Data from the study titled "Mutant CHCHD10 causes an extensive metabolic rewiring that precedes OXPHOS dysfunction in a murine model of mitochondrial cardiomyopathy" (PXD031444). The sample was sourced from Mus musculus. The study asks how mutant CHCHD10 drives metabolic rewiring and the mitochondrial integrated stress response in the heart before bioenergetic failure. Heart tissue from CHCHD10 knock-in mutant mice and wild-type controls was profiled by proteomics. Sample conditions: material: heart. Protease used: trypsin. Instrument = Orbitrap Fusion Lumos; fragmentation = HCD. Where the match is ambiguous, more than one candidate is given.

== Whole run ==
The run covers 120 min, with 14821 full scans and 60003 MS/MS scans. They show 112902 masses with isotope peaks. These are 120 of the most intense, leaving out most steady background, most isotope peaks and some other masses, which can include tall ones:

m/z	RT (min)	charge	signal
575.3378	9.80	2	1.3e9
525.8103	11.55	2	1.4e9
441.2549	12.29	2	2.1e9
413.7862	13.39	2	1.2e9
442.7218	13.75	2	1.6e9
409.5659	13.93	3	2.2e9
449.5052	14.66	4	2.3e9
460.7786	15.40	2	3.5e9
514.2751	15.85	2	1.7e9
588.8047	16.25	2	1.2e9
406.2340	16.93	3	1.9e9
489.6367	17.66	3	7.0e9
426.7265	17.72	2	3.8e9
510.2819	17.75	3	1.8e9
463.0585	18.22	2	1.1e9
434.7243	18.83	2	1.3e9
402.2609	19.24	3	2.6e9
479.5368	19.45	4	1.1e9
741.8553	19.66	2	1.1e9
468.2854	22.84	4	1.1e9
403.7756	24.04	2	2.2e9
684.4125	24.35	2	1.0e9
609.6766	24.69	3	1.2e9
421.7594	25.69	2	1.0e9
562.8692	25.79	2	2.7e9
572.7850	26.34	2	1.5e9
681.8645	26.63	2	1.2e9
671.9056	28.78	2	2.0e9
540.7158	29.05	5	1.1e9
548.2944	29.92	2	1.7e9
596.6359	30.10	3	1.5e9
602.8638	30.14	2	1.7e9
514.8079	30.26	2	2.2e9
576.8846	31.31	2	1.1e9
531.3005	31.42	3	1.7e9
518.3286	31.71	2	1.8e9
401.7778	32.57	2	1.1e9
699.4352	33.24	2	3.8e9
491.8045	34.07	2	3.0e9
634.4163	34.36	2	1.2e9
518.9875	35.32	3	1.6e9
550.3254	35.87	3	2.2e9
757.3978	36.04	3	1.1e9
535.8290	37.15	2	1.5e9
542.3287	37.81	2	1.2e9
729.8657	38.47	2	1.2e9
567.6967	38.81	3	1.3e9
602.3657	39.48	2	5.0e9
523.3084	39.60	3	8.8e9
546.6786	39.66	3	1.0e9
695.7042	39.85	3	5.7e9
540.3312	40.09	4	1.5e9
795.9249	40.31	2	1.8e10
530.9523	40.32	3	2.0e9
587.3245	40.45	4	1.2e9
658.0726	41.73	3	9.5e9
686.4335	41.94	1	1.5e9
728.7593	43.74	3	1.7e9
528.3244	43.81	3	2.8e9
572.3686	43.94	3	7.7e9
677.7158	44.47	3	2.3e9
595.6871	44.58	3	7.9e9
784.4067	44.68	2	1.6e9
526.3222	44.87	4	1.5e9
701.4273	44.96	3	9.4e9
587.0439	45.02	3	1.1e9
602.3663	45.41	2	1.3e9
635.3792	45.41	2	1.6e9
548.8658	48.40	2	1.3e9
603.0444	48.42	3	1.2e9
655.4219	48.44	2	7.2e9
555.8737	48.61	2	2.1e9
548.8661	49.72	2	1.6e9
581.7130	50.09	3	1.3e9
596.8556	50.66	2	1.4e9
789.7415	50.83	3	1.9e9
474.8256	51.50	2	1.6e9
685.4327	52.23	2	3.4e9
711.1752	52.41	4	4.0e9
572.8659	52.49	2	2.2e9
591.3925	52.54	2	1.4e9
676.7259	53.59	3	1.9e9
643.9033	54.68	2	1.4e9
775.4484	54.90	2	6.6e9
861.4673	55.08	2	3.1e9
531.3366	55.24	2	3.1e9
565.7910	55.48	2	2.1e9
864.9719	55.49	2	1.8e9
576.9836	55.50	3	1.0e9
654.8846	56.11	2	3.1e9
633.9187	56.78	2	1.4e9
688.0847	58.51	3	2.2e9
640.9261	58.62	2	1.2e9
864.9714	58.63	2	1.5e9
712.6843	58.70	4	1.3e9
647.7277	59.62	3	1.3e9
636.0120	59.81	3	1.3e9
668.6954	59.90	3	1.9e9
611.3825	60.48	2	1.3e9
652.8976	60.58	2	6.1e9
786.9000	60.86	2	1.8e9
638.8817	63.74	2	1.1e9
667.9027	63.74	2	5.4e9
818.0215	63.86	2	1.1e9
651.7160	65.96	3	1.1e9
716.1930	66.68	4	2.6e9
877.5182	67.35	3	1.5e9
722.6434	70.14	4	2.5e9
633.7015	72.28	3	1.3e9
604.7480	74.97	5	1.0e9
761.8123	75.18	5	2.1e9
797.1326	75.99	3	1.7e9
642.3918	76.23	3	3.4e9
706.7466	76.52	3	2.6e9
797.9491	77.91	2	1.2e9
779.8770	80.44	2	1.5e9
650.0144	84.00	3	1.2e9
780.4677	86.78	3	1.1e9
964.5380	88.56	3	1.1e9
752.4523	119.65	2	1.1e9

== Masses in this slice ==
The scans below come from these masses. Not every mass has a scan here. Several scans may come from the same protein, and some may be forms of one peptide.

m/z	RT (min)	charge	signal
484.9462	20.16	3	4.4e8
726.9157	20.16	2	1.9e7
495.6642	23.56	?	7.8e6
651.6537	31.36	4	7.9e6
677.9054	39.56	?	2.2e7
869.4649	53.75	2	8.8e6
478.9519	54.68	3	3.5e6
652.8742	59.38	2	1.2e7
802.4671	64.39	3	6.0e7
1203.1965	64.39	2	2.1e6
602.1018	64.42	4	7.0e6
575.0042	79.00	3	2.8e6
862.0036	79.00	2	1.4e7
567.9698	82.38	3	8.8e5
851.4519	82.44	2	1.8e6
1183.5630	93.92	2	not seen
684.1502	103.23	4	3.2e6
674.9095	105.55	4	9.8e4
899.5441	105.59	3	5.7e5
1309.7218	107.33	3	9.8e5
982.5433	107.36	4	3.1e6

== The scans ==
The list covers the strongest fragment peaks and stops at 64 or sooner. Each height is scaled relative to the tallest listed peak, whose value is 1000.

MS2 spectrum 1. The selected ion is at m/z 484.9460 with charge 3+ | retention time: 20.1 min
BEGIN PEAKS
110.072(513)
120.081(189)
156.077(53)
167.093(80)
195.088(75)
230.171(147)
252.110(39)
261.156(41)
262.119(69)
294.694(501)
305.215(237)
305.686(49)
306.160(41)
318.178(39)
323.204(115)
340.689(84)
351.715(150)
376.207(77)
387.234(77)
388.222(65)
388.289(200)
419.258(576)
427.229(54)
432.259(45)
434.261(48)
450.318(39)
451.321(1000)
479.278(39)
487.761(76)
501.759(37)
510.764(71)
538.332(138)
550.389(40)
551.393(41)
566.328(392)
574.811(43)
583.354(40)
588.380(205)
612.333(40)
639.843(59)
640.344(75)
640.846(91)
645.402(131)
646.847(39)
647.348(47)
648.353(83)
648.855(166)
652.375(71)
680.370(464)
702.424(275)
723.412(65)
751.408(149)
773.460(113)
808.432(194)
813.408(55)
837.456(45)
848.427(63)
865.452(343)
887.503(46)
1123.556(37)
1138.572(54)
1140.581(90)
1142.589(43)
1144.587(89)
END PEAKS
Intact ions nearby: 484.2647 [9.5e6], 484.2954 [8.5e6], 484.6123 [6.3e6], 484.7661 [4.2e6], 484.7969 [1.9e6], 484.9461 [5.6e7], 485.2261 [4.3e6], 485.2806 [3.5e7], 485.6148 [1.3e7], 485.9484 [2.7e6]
Hits: {"(tmtpro)-NFNAGGHK(tmtpro)": "99%"}
Peak annotations: 451.32: y1+, 588.38: y2+, 294.69: y2++, 645.40: y3+, 323.20: y3++, 702.42: y4+, 351.72: y4++, 773.46: y5+, 387.23: y5++, 887.50: y6+, 419.26: b1+, 566.33: b2+, 680.37: b3+, 751.41: b4+, 808.43: b5+, 865.45: b6+, 501.76: b7++, 848.43: b6-NH3+, 538.33: a2+, 652.38: a3+, 723.41: a4+, 837.46: a6+, 167.09: internal GH-CO, 195.09: internal GH, 252.11: internal GGH, 262.12: internal FN, 110.07: Imm-H, 120.08: Imm-F, 305.22: whole tag

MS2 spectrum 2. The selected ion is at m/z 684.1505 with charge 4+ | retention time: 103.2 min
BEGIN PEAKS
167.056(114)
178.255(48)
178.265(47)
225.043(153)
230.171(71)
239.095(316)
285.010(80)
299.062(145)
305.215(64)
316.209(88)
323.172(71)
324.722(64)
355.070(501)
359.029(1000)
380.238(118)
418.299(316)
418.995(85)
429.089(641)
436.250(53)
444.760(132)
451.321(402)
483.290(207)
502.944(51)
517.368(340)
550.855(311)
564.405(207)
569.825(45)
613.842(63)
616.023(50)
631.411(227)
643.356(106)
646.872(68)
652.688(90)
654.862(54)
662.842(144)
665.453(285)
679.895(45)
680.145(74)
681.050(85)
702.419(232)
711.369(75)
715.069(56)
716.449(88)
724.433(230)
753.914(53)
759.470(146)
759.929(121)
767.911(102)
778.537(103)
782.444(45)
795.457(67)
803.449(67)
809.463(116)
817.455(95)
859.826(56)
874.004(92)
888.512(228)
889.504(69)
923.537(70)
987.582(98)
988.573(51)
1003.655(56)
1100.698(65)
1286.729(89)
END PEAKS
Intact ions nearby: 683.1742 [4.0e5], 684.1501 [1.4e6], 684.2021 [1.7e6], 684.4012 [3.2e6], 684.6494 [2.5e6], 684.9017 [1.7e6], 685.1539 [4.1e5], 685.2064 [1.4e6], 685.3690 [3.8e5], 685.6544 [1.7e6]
Hits: no confident match

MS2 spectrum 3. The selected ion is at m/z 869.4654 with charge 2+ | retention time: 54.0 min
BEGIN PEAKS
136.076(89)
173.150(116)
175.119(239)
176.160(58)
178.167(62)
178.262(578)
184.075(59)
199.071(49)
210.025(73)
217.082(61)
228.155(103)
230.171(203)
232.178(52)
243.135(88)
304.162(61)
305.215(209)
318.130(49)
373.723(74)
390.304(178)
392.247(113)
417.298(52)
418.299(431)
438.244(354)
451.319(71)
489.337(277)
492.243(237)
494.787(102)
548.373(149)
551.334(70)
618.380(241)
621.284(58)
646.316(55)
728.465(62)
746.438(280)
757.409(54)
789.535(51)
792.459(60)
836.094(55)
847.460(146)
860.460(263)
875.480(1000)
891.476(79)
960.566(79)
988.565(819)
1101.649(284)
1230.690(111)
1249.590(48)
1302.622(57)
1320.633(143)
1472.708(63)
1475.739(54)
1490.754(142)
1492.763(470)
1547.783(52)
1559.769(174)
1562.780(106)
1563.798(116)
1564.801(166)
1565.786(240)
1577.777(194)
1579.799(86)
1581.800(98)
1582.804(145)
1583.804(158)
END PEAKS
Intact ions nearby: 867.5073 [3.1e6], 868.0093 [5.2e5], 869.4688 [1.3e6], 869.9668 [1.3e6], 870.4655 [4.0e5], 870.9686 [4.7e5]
Hits: {"(tmtpro)-IAELNRQSM(ox)EAR": "30%"}
Peak annotations: 175.12: y1+, 1249.59: y10+, 1320.63: y11+, 418.30: b1+, 489.34: b2+, 618.38: b3+, 1492.76: b10+, 1563.80: b11+, 1302.62: y11-H2O+, 1475.74: b10-NH3+, 390.30: a1+, 860.46: prec-H2O++, 305.22: whole tag, 1564.80: b11+ isotope

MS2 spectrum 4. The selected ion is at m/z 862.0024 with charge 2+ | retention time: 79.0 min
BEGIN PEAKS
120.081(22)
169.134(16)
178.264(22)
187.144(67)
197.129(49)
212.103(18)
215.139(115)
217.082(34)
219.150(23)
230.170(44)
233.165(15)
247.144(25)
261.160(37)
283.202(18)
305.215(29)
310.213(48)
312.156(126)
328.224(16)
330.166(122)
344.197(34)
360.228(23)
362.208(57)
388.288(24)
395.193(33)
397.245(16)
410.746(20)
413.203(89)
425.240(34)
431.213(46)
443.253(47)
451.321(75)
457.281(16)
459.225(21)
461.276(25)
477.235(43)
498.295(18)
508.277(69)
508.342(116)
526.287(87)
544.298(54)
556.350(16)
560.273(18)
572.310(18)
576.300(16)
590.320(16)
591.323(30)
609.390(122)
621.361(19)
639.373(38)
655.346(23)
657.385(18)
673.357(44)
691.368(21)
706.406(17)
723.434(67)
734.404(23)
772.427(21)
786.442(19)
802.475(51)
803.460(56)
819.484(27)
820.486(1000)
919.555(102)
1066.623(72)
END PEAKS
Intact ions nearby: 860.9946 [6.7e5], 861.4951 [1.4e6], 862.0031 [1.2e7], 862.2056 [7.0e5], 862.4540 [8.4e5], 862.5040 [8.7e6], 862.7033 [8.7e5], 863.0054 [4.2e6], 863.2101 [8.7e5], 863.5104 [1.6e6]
Hits: {"LTLDTIFVPNTGK(tmtpro)": "99%"}
Peak annotations: 451.32: y1+, 508.34: y2+, 609.39: y3+, 723.43: y4+, 820.49: y5+, 919.56: y6+, 1066.62: y7+, 215.14: b2+, 328.22: b3+, 443.25: b4+, 544.30: b5+, 657.39: b6+, 706.41: y4-NH3+, 802.48: y5-H2O+, 803.46: y5-NH3+, 197.13: b2-H2O+, 310.21: b3-H2O+, 425.24: b4-H2O+, 526.29: b5-H2O+, 639.37: b6-H2O+, 786.44: b7-H2O+, 187.14: a2+, 212.10: internal PN, 217.08: internal DT, 219.15: internal FV-CO, 233.17: internal IF-CO, 247.14: internal FV, 261.16: internal IF, 312.16: internal TLD-H2O, 330.17: internal TLD, 344.20: internal FVP, 360.23: internal IFV, 362.21: internal TIF, 431.21: internal TLDT, 457.28: internal IFVP, 461.28: internal TIFV, 477.24: internal DTIF, 120.08: Imm-F, 305.22: whole tag

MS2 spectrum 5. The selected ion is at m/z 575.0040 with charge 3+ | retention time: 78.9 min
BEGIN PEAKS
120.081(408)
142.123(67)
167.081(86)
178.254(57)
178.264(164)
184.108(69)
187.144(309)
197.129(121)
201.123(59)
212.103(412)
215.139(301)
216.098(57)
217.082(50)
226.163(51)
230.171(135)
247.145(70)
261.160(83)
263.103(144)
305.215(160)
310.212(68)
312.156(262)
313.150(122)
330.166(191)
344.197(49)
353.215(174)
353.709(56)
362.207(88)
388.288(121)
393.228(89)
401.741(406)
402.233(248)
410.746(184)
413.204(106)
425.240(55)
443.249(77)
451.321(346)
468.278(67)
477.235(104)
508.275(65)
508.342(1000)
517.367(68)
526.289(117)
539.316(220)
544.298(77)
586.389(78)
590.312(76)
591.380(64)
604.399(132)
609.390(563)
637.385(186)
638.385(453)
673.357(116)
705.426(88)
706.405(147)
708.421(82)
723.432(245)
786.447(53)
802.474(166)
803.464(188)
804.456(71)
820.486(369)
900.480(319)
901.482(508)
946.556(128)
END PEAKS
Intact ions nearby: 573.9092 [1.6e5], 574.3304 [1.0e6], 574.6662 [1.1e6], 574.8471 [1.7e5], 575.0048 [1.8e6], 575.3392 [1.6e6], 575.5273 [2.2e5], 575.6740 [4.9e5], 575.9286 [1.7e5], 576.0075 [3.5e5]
The same neutral mass as scan 4, in a different charge state and at about the same time. Shared peaks include that scan's b2+, b4+, b5+, y1+, y2+, y3+, y4+ and y5+.
Hits: {"LTLDTIFVPNTGK(tmtpro)": "98%"}
Peak annotations: 451.32: y1+, 226.16: y1++, 508.34: y2+, 609.39: y3+, 723.43: y4+, 820.49: y5+, 410.75: y5++, 215.14: b2+, 443.25: b4+, 544.30: b5+, 804.46: b7+, 591.38: y3-H2O+, 705.43: y4-H2O+, 706.41: y4-NH3+, 353.22: y4-H2O++, 353.71: y4-NH3++, 802.47: y5-H2O+, 803.46: y5-NH3+, 401.74: y5-H2O++, 402.23: y5-NH3++, 197.13: b2-H2O+, 310.21: b3-H2O+, 425.24: b4-H2O+, 526.29: b5-H2O+, 786.45: b7-H2O+, 187.14: a2+, 184.11: internal PN-CO, 212.10: internal PN, 216.10: internal NT, 217.08: internal DT, 247.15: internal FV, 261.16: internal IF, 312.16: internal TLD-H2O, 313.15: internal PNT, 330.17: internal TLD, 344.20: internal FVP, 362.21: internal TIF, 477.24: internal DTIF, 120.08: Imm-F, 305.22: whole tag

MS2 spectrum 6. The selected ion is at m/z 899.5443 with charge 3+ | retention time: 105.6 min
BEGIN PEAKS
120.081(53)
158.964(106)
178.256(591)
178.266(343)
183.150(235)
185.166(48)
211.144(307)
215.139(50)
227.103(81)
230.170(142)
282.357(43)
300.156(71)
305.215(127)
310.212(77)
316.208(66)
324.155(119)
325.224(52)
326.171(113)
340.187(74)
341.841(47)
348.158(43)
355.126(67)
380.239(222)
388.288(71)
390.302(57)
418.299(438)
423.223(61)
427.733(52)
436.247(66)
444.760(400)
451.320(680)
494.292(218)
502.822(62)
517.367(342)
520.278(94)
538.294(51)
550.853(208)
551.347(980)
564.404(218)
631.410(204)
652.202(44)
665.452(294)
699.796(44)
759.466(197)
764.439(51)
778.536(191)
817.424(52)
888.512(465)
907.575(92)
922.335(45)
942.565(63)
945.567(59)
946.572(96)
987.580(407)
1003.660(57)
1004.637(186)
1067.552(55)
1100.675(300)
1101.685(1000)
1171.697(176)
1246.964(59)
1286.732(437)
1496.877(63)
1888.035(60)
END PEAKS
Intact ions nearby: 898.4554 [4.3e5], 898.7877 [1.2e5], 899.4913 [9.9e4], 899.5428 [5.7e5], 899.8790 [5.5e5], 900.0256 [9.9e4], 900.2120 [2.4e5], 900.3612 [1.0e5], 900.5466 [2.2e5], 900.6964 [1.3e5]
Hits: {"(tmtpro)-LVNQEVLADPLVPPQ(deam)LTIK(tmtpro)": "99%"}
Peak annotations: 451.32: y1+, 564.40: y2+, 665.45: y3+, 778.54: y4+, 907.58: y5+, 1004.64: y6+, 502.82: y6++, 1101.69: y7+, 551.35: y7++, 418.30: b1+, 517.37: b2+, 631.41: b3+, 759.47: b4+, 888.51: b5+, 987.58: b6+, 1171.70: b8+, 1286.73: b9+, 1496.88: b11+, 390.30: a1+, 183.15: internal PL-CO, 211.14: internal PL, 215.14: internal LT, 227.10: internal PQ(deam), 300.16: internal LAD, 310.21: internal PLV, 324.16: internal PPQ(deam), 326.17: internal DPL, 340.19: internal PQ(deam)L, 423.22: internal VPPQ(deam), 305.22: whole tag

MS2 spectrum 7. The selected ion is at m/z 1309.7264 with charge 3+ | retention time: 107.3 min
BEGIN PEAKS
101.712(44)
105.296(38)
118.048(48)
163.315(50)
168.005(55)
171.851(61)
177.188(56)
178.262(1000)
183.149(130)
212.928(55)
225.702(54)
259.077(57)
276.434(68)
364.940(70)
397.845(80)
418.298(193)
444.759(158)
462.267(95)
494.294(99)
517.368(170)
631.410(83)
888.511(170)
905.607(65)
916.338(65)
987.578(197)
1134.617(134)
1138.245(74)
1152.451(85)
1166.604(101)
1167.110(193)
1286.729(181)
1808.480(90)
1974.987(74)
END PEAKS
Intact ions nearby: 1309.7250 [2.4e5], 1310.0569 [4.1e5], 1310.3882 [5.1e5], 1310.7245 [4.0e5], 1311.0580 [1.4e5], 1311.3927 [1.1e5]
Relative to scan 6, the neutral mass is about 1230.55 Da heavier. The peaks in common include that scan's b1+, b2+, b3+, b5+, b6+ and b9+. Shifted by that mass, divided by the ion's charge: scan 6's y7++ to 1166.60 (y17++ here).
Hits: {"(tmtpro)-LVNQEVLADPLVPPQLTIK(tmtpro)DFYM(ox)TDSISR": "90%"}
Peak annotations: 462.27: y4+, 1166.60: y17++, 418.30: b1+, 517.37: b2+, 631.41: b3+, 888.51: b5+, 987.58: b6+, 1286.73: b9+, 1134.62: y17-CH4SO++, 1167.11: y17++ isotope

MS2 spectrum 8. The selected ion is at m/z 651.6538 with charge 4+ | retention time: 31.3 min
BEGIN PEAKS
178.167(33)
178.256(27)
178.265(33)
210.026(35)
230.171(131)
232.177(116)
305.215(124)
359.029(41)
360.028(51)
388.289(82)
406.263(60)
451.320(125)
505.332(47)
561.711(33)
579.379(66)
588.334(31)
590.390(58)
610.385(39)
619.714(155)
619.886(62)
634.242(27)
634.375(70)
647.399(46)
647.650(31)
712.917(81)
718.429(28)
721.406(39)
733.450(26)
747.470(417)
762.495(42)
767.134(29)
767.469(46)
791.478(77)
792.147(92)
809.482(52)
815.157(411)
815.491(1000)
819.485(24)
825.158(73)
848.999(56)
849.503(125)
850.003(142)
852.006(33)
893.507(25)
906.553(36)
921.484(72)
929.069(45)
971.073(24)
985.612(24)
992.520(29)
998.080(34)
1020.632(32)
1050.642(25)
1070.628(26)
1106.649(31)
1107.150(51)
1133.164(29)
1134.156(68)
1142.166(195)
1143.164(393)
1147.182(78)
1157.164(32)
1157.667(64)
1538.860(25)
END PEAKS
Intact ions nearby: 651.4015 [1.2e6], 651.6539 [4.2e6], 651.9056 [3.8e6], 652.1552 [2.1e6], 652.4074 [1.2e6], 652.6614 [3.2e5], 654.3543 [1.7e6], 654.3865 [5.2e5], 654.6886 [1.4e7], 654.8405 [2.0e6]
Hits: {"(tmtpro)-TVESAEAK(tmtpro)K(tmtpro)PAQK(tmtpro)": "99%"}
Peak annotations: 451.32: y1+, 579.38: y2+, 747.47: y4+, 590.39: y5++, 561.71: y7+++, 985.61: y10++, 733.45: y12+++, 406.26: b1+, 505.33: b2+, 634.38: b3+, 721.41: b4+, 921.48: b6+, 992.52: b7+, 712.92: b8++, 929.07: b9++, 619.71: b9+++, 718.43: b12+++, 647.40: prec-NH3++++, 305.22: whole tag, 647.65: prec-NH3++++ isotope

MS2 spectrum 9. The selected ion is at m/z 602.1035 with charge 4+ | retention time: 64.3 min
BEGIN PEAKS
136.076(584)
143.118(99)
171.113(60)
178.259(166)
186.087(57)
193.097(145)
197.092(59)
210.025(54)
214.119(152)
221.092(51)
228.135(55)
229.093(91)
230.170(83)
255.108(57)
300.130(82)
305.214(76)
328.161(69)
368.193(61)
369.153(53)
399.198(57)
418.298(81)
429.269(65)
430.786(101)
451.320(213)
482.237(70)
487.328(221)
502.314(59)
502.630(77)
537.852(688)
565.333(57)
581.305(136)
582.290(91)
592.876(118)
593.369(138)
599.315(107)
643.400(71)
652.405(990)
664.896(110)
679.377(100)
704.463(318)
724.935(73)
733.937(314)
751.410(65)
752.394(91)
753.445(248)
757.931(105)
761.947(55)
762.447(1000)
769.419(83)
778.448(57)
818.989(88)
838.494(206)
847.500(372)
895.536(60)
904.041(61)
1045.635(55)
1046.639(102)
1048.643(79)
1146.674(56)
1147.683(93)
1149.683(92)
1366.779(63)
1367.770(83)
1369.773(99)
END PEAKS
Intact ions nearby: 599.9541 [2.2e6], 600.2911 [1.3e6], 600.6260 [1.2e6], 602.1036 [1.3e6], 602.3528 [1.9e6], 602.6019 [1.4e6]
Hits: {"VNNASLIGLGYTQTLRPGVK(tmtpro)": "99%"}
Peak annotations: 451.32: y1+, 704.46: y4+, 430.79: y5++, 487.33: y6++, 537.85: y7++, 652.41: y9++, 733.94: y10++, 762.45: y11++, 818.99: y12++, 847.50: y13++, 565.33: y13+++, 904.04: y14++, 214.12: b2+, 328.16: b3+, 399.20: b4+, 599.32: b6+, 769.42: b8+, 592.88: y8-H2O++, 593.37: y8-NH3++, 643.40: y9-H2O++, 724.94: y10-H2O++, 753.45: y11-H2O++, 838.49: y13-H2O++, 895.54: y14-NH3++, 197.09: b2-NH3+, 581.31: b6-H2O+, 582.29: b6-NH3+, 751.41: b8-H2O+, 752.39: b8-NH3+, 143.12: internal IG-CO, 171.11: internal IG, 186.09: internal NA, 193.10: internal GY-CO, 221.09: internal GY, 228.14: internal GLG, 229.09: internal NN, 300.13: internal NNA, 136.08: Imm-Y, 305.21: whole tag

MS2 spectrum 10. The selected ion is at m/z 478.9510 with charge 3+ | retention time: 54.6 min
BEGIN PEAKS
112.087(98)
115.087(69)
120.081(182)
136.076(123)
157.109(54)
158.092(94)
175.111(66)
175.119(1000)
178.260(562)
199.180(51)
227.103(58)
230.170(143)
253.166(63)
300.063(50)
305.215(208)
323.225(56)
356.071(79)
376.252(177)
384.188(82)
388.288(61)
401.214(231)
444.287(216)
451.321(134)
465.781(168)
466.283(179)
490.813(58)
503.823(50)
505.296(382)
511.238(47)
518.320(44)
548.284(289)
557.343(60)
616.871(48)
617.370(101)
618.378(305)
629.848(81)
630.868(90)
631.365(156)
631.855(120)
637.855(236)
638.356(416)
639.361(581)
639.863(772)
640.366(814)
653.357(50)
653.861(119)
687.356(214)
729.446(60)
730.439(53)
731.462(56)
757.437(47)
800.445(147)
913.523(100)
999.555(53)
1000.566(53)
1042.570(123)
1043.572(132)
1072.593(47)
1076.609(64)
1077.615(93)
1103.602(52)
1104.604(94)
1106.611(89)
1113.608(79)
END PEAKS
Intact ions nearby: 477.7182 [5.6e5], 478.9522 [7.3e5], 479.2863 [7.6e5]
Hits: {"(tmtpro)-AELLRFPER": "99%"}
Peak annotations: 175.12: y1+, 401.21: y3+, 548.28: y4+, 465.78: y7++, 376.25: b1+, 505.30: b2+, 618.38: b3+, 731.46: b4+, 444.29: b5++, 630.87: b8++, 157.11: y1-H2O+, 158.09: y1-NH3+, 384.19: y3-NH3+, 687.36: y5-NH3+, 800.45: y6-NH3+, 913.52: y7-NH3+, 1042.57: y8-NH3+, 557.34: b7-H2O++, 112.09: Imm-R-NH3, 120.08: Imm-F, 305.22: whole tag, 466.28: y7++ isotope, 1043.57: y8-NH3+ isotope

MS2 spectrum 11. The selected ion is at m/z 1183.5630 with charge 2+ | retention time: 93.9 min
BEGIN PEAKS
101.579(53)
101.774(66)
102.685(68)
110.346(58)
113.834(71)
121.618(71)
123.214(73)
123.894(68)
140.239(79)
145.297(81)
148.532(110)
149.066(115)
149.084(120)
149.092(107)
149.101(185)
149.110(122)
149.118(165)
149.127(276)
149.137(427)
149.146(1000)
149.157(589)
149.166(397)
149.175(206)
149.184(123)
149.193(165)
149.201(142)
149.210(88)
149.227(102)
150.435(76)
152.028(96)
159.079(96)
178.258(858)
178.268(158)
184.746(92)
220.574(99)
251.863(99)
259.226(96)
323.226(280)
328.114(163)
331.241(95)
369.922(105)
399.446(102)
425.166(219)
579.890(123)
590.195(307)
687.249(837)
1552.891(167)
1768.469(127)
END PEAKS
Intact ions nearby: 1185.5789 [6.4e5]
Hits: none found

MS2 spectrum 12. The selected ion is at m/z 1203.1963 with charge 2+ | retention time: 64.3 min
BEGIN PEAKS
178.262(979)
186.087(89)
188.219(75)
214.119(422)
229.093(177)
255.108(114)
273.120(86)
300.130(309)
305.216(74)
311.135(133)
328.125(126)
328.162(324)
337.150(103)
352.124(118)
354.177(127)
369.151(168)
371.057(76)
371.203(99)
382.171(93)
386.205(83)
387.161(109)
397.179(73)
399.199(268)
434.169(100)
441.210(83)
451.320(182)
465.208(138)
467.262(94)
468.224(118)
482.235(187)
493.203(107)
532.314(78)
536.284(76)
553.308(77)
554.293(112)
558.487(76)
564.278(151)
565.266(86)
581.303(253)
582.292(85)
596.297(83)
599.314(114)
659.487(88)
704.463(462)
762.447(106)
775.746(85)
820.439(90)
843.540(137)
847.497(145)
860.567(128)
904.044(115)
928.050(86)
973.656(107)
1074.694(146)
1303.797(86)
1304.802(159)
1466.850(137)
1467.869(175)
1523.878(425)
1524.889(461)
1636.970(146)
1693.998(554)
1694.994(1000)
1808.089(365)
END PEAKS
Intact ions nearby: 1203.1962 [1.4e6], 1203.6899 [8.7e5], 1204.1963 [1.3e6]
Same neutral mass as scan 9, in a different charge state and at about the same time. Shared peaks include that scan's b3+, b4+, b6+, y1+, y4+, y11++, y13++ and y14++.
Hits: {"VNNASLIGLGYTQTLRPGVK(tmtpro)": "99%"}
Peak annotations: 451.32: y1+, 704.46: y4+, 860.57: y5+, 973.66: y6+, 1074.69: y7+, 1303.80: y9+, 1466.85: y10+, 1523.88: y11+, 762.45: y11++, 1636.97: y12+, 1694.00: y13+, 847.50: y13++, 904.04: y14++, 214.12: b2+, 328.16: b3+, 399.20: b4+, 599.31: b6+, 843.54: y5-NH3+, 311.14: b3-NH3+, 382.17: b4-NH3+, 468.22: b5-H2O+, 581.30: b6-H2O+, 582.29: b6-NH3+, 371.20: a4+, 186.09: internal NA, 229.09: internal NN, 255.11: internal NAS-H2O, 273.12: internal NAS, 300.13: internal NNA, 386.21: internal NASL, 387.16: internal NNAS, 305.22: whole tag, 1524.89: y11+ isotope, 1694.99: y13+ isotope

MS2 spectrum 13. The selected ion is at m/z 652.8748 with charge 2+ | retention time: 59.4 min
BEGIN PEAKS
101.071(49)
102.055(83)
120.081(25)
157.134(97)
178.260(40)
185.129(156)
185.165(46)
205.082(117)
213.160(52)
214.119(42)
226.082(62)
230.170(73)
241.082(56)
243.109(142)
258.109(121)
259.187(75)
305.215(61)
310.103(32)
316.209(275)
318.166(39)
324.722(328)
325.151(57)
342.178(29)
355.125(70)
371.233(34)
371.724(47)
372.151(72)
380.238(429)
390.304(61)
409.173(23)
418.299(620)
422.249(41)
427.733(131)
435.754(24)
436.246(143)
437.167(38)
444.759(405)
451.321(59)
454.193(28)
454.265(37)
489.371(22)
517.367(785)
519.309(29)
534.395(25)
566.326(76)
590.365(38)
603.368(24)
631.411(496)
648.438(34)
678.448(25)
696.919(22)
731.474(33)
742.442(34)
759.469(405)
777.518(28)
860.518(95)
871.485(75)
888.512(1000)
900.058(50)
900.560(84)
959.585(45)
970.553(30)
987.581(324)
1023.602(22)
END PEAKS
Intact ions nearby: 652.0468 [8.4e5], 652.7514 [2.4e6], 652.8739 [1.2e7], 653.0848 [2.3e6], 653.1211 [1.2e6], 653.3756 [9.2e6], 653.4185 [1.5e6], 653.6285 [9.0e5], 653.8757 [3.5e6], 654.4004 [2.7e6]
Compared with scan 6, the neutral mass is about 1391.88 Da lighter. The peaks in common include that scan's b1+, b2+, b3+, b4+, b5+ and b6+.
Hits: {"(tmtpro)-LVNQEVLAD": "99%"}
Peak annotations: 205.08: y2+, 318.17: y3+, 418.30: b1+, 517.37: b2+, 631.41: b3+, 759.47: b4+, 888.51: b5+, 987.58: b6+, 742.44: b4-NH3+, 871.49: b5-NH3+, 970.55: b6-NH3+, 390.30: a1+, 489.37: a2+, 731.47: a4+, 860.52: a5+, 959.59: a6+, 157.13: internal LA-CO, 185.13: internal LA, 185.17: internal VL-CO, 213.16: internal VL, 214.12: internal VN, 243.11: internal NQ, 258.11: internal QE, 342.18: internal VNQ, 372.15: internal NQE, 101.07: Imm-Q, 102.06: Imm-E, 305.22: whole tag

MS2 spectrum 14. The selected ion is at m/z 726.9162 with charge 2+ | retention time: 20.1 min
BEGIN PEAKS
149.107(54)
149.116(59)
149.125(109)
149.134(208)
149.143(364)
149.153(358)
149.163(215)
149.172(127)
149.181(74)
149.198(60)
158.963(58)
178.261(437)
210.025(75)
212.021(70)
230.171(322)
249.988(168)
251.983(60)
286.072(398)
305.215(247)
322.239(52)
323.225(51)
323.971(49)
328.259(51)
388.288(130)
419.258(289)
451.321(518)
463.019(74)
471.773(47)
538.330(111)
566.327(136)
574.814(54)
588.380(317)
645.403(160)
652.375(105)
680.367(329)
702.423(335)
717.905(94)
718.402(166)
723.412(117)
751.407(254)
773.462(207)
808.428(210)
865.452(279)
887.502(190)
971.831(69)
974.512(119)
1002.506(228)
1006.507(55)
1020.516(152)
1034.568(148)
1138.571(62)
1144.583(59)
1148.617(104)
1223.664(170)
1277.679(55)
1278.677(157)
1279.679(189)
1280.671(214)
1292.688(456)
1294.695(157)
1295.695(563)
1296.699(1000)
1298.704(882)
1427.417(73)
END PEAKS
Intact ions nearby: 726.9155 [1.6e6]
Same neutral mass as scan 1, at another charge and at about the same time. Shared peaks include scan 1's b5+, b6+, y1+, y2+, y3+, y4+, y5+ and y6+.
Hits: {"(tmtpro)-NFNAGGHK(tmtpro)": "99%"}
Peak annotations: 451.32: y1+, 588.38: y2+, 645.40: y3+, 702.42: y4+, 773.46: y5+, 887.50: y6+, 1034.57: y7+, 419.26: b1+, 566.33: b2+, 680.37: b3+, 751.41: b4+, 808.43: b5+, 865.45: b6+, 1002.51: b7+, 538.33: a2+, 652.38: a3+, 723.41: a4+, 974.51: a7+, 717.91: prec-H2O++, 718.40: prec-NH3++, 305.22: whole tag

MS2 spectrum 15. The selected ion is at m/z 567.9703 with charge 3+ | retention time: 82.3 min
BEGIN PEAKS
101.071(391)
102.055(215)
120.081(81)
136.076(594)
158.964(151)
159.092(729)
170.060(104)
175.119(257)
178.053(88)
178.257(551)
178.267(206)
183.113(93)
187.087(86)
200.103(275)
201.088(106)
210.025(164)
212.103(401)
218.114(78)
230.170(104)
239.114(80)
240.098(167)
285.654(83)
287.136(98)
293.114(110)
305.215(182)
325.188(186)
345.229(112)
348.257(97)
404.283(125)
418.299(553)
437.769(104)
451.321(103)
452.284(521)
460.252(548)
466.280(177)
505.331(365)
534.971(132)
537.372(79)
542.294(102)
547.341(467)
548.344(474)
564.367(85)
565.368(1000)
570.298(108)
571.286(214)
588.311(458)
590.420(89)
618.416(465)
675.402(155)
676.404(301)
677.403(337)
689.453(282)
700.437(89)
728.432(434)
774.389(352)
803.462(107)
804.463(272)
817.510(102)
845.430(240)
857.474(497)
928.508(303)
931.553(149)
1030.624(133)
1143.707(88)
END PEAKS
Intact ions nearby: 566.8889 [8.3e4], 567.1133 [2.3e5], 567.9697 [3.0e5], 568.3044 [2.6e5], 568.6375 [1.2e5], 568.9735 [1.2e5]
Hits: {"(tmtpro)-FIYEAWQGVER": "99%"}
Peak annotations: 175.12: y1+, 460.25: y4+, 588.31: y5+, 774.39: y6+, 845.43: y7+, 452.28: b1+, 565.37: b2+, 728.43: b3+, 857.47: b4+, 928.51: b5+, 287.14: y2-NH3+, 570.30: y5-H2O+, 571.29: y5-NH3+, 285.65: y5-H2O++, 537.37: a2+, 700.44: a3+, 201.09: internal EA, 293.11: internal YE, 101.07: Imm-Q, 102.06: Imm-E, 120.08: Imm-F, 136.08: Imm-Y, 159.09: Imm-W, 305.22: whole tag

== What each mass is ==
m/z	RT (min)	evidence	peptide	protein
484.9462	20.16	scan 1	(tmtpro)-NFNAGGHK(tmtpro)	Vdac3
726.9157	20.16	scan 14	(tmtpro)-NFNAGGHK(tmtpro)	Vdac3
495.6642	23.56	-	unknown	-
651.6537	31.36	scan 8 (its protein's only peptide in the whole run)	(tmtpro)-TVESAEAK(tmtpro)K(tmtpro)PAQK(tmtpro)	Ttn (rests on one peptide)
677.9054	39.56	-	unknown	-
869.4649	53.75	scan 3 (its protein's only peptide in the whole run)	(tmtpro)-IAELNRQSM(ox)EAR (only a guess)	Spice1, if the peptide is right (rests on one peptide)
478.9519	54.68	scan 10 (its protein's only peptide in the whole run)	(tmtpro)-AELLRFPER	Dtymk (rests on one peptide)
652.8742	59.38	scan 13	(tmtpro)-LVNQEVLAD	Ndufs1
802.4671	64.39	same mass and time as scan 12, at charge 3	VNNASLIGLGYTQTLRPGVK(tmtpro)	Vdac3
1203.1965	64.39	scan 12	VNNASLIGLGYTQTLRPGVK(tmtpro)	Vdac3
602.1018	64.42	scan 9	VNNASLIGLGYTQTLRPGVK(tmtpro)	Vdac3
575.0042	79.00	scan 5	LTLDTIFVPNTGK(tmtpro)	Vdac3
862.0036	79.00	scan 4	LTLDTIFVPNTGK(tmtpro)	Vdac3
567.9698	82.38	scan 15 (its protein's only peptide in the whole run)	(tmtpro)-FIYEAWQGVER	Mcrip1 (rests on one peptide)
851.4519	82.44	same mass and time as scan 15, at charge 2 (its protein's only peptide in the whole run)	(tmtpro)-FIYEAWQGVER	Mcrip1 (rests on one peptide)
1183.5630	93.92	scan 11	unknown	-
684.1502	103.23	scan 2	unknown	-
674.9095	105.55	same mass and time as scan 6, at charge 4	(tmtpro)-LVNQEVLADPLVPPQ(deam)LTIK(tmtpro)	Ndufs1
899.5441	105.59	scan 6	(tmtpro)-LVNQEVLADPLVPPQ(deam)LTIK(tmtpro)	Ndufs1
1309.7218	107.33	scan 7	(tmtpro)-LVNQEVLADPLVPPQLTIK(tmtpro)DFYM(ox)TDSISR	Ndufs1
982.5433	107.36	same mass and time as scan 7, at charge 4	(tmtpro)-LVNQEVLADPLVPPQLTIK(tmtpro)DFYM(ox)TDSISR	Ndufs1

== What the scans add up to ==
- Scans 1, 4, 5, 9, 12 and 14: 3 peptides of Non-selective voltage-gated ion channel VDAC3 (Vdac3, Q60931). These scans cover residues 97-109, 237-256 and 267-274 of its 283 residues.
- Scans 6, 7 and 13: 3 peptides of NADH-ubiquinone oxidoreductase 75 kDa subunit, mitochondrial (Ndufs1, Q91VD9). These scans cover residues 674-702 of its 727 residues.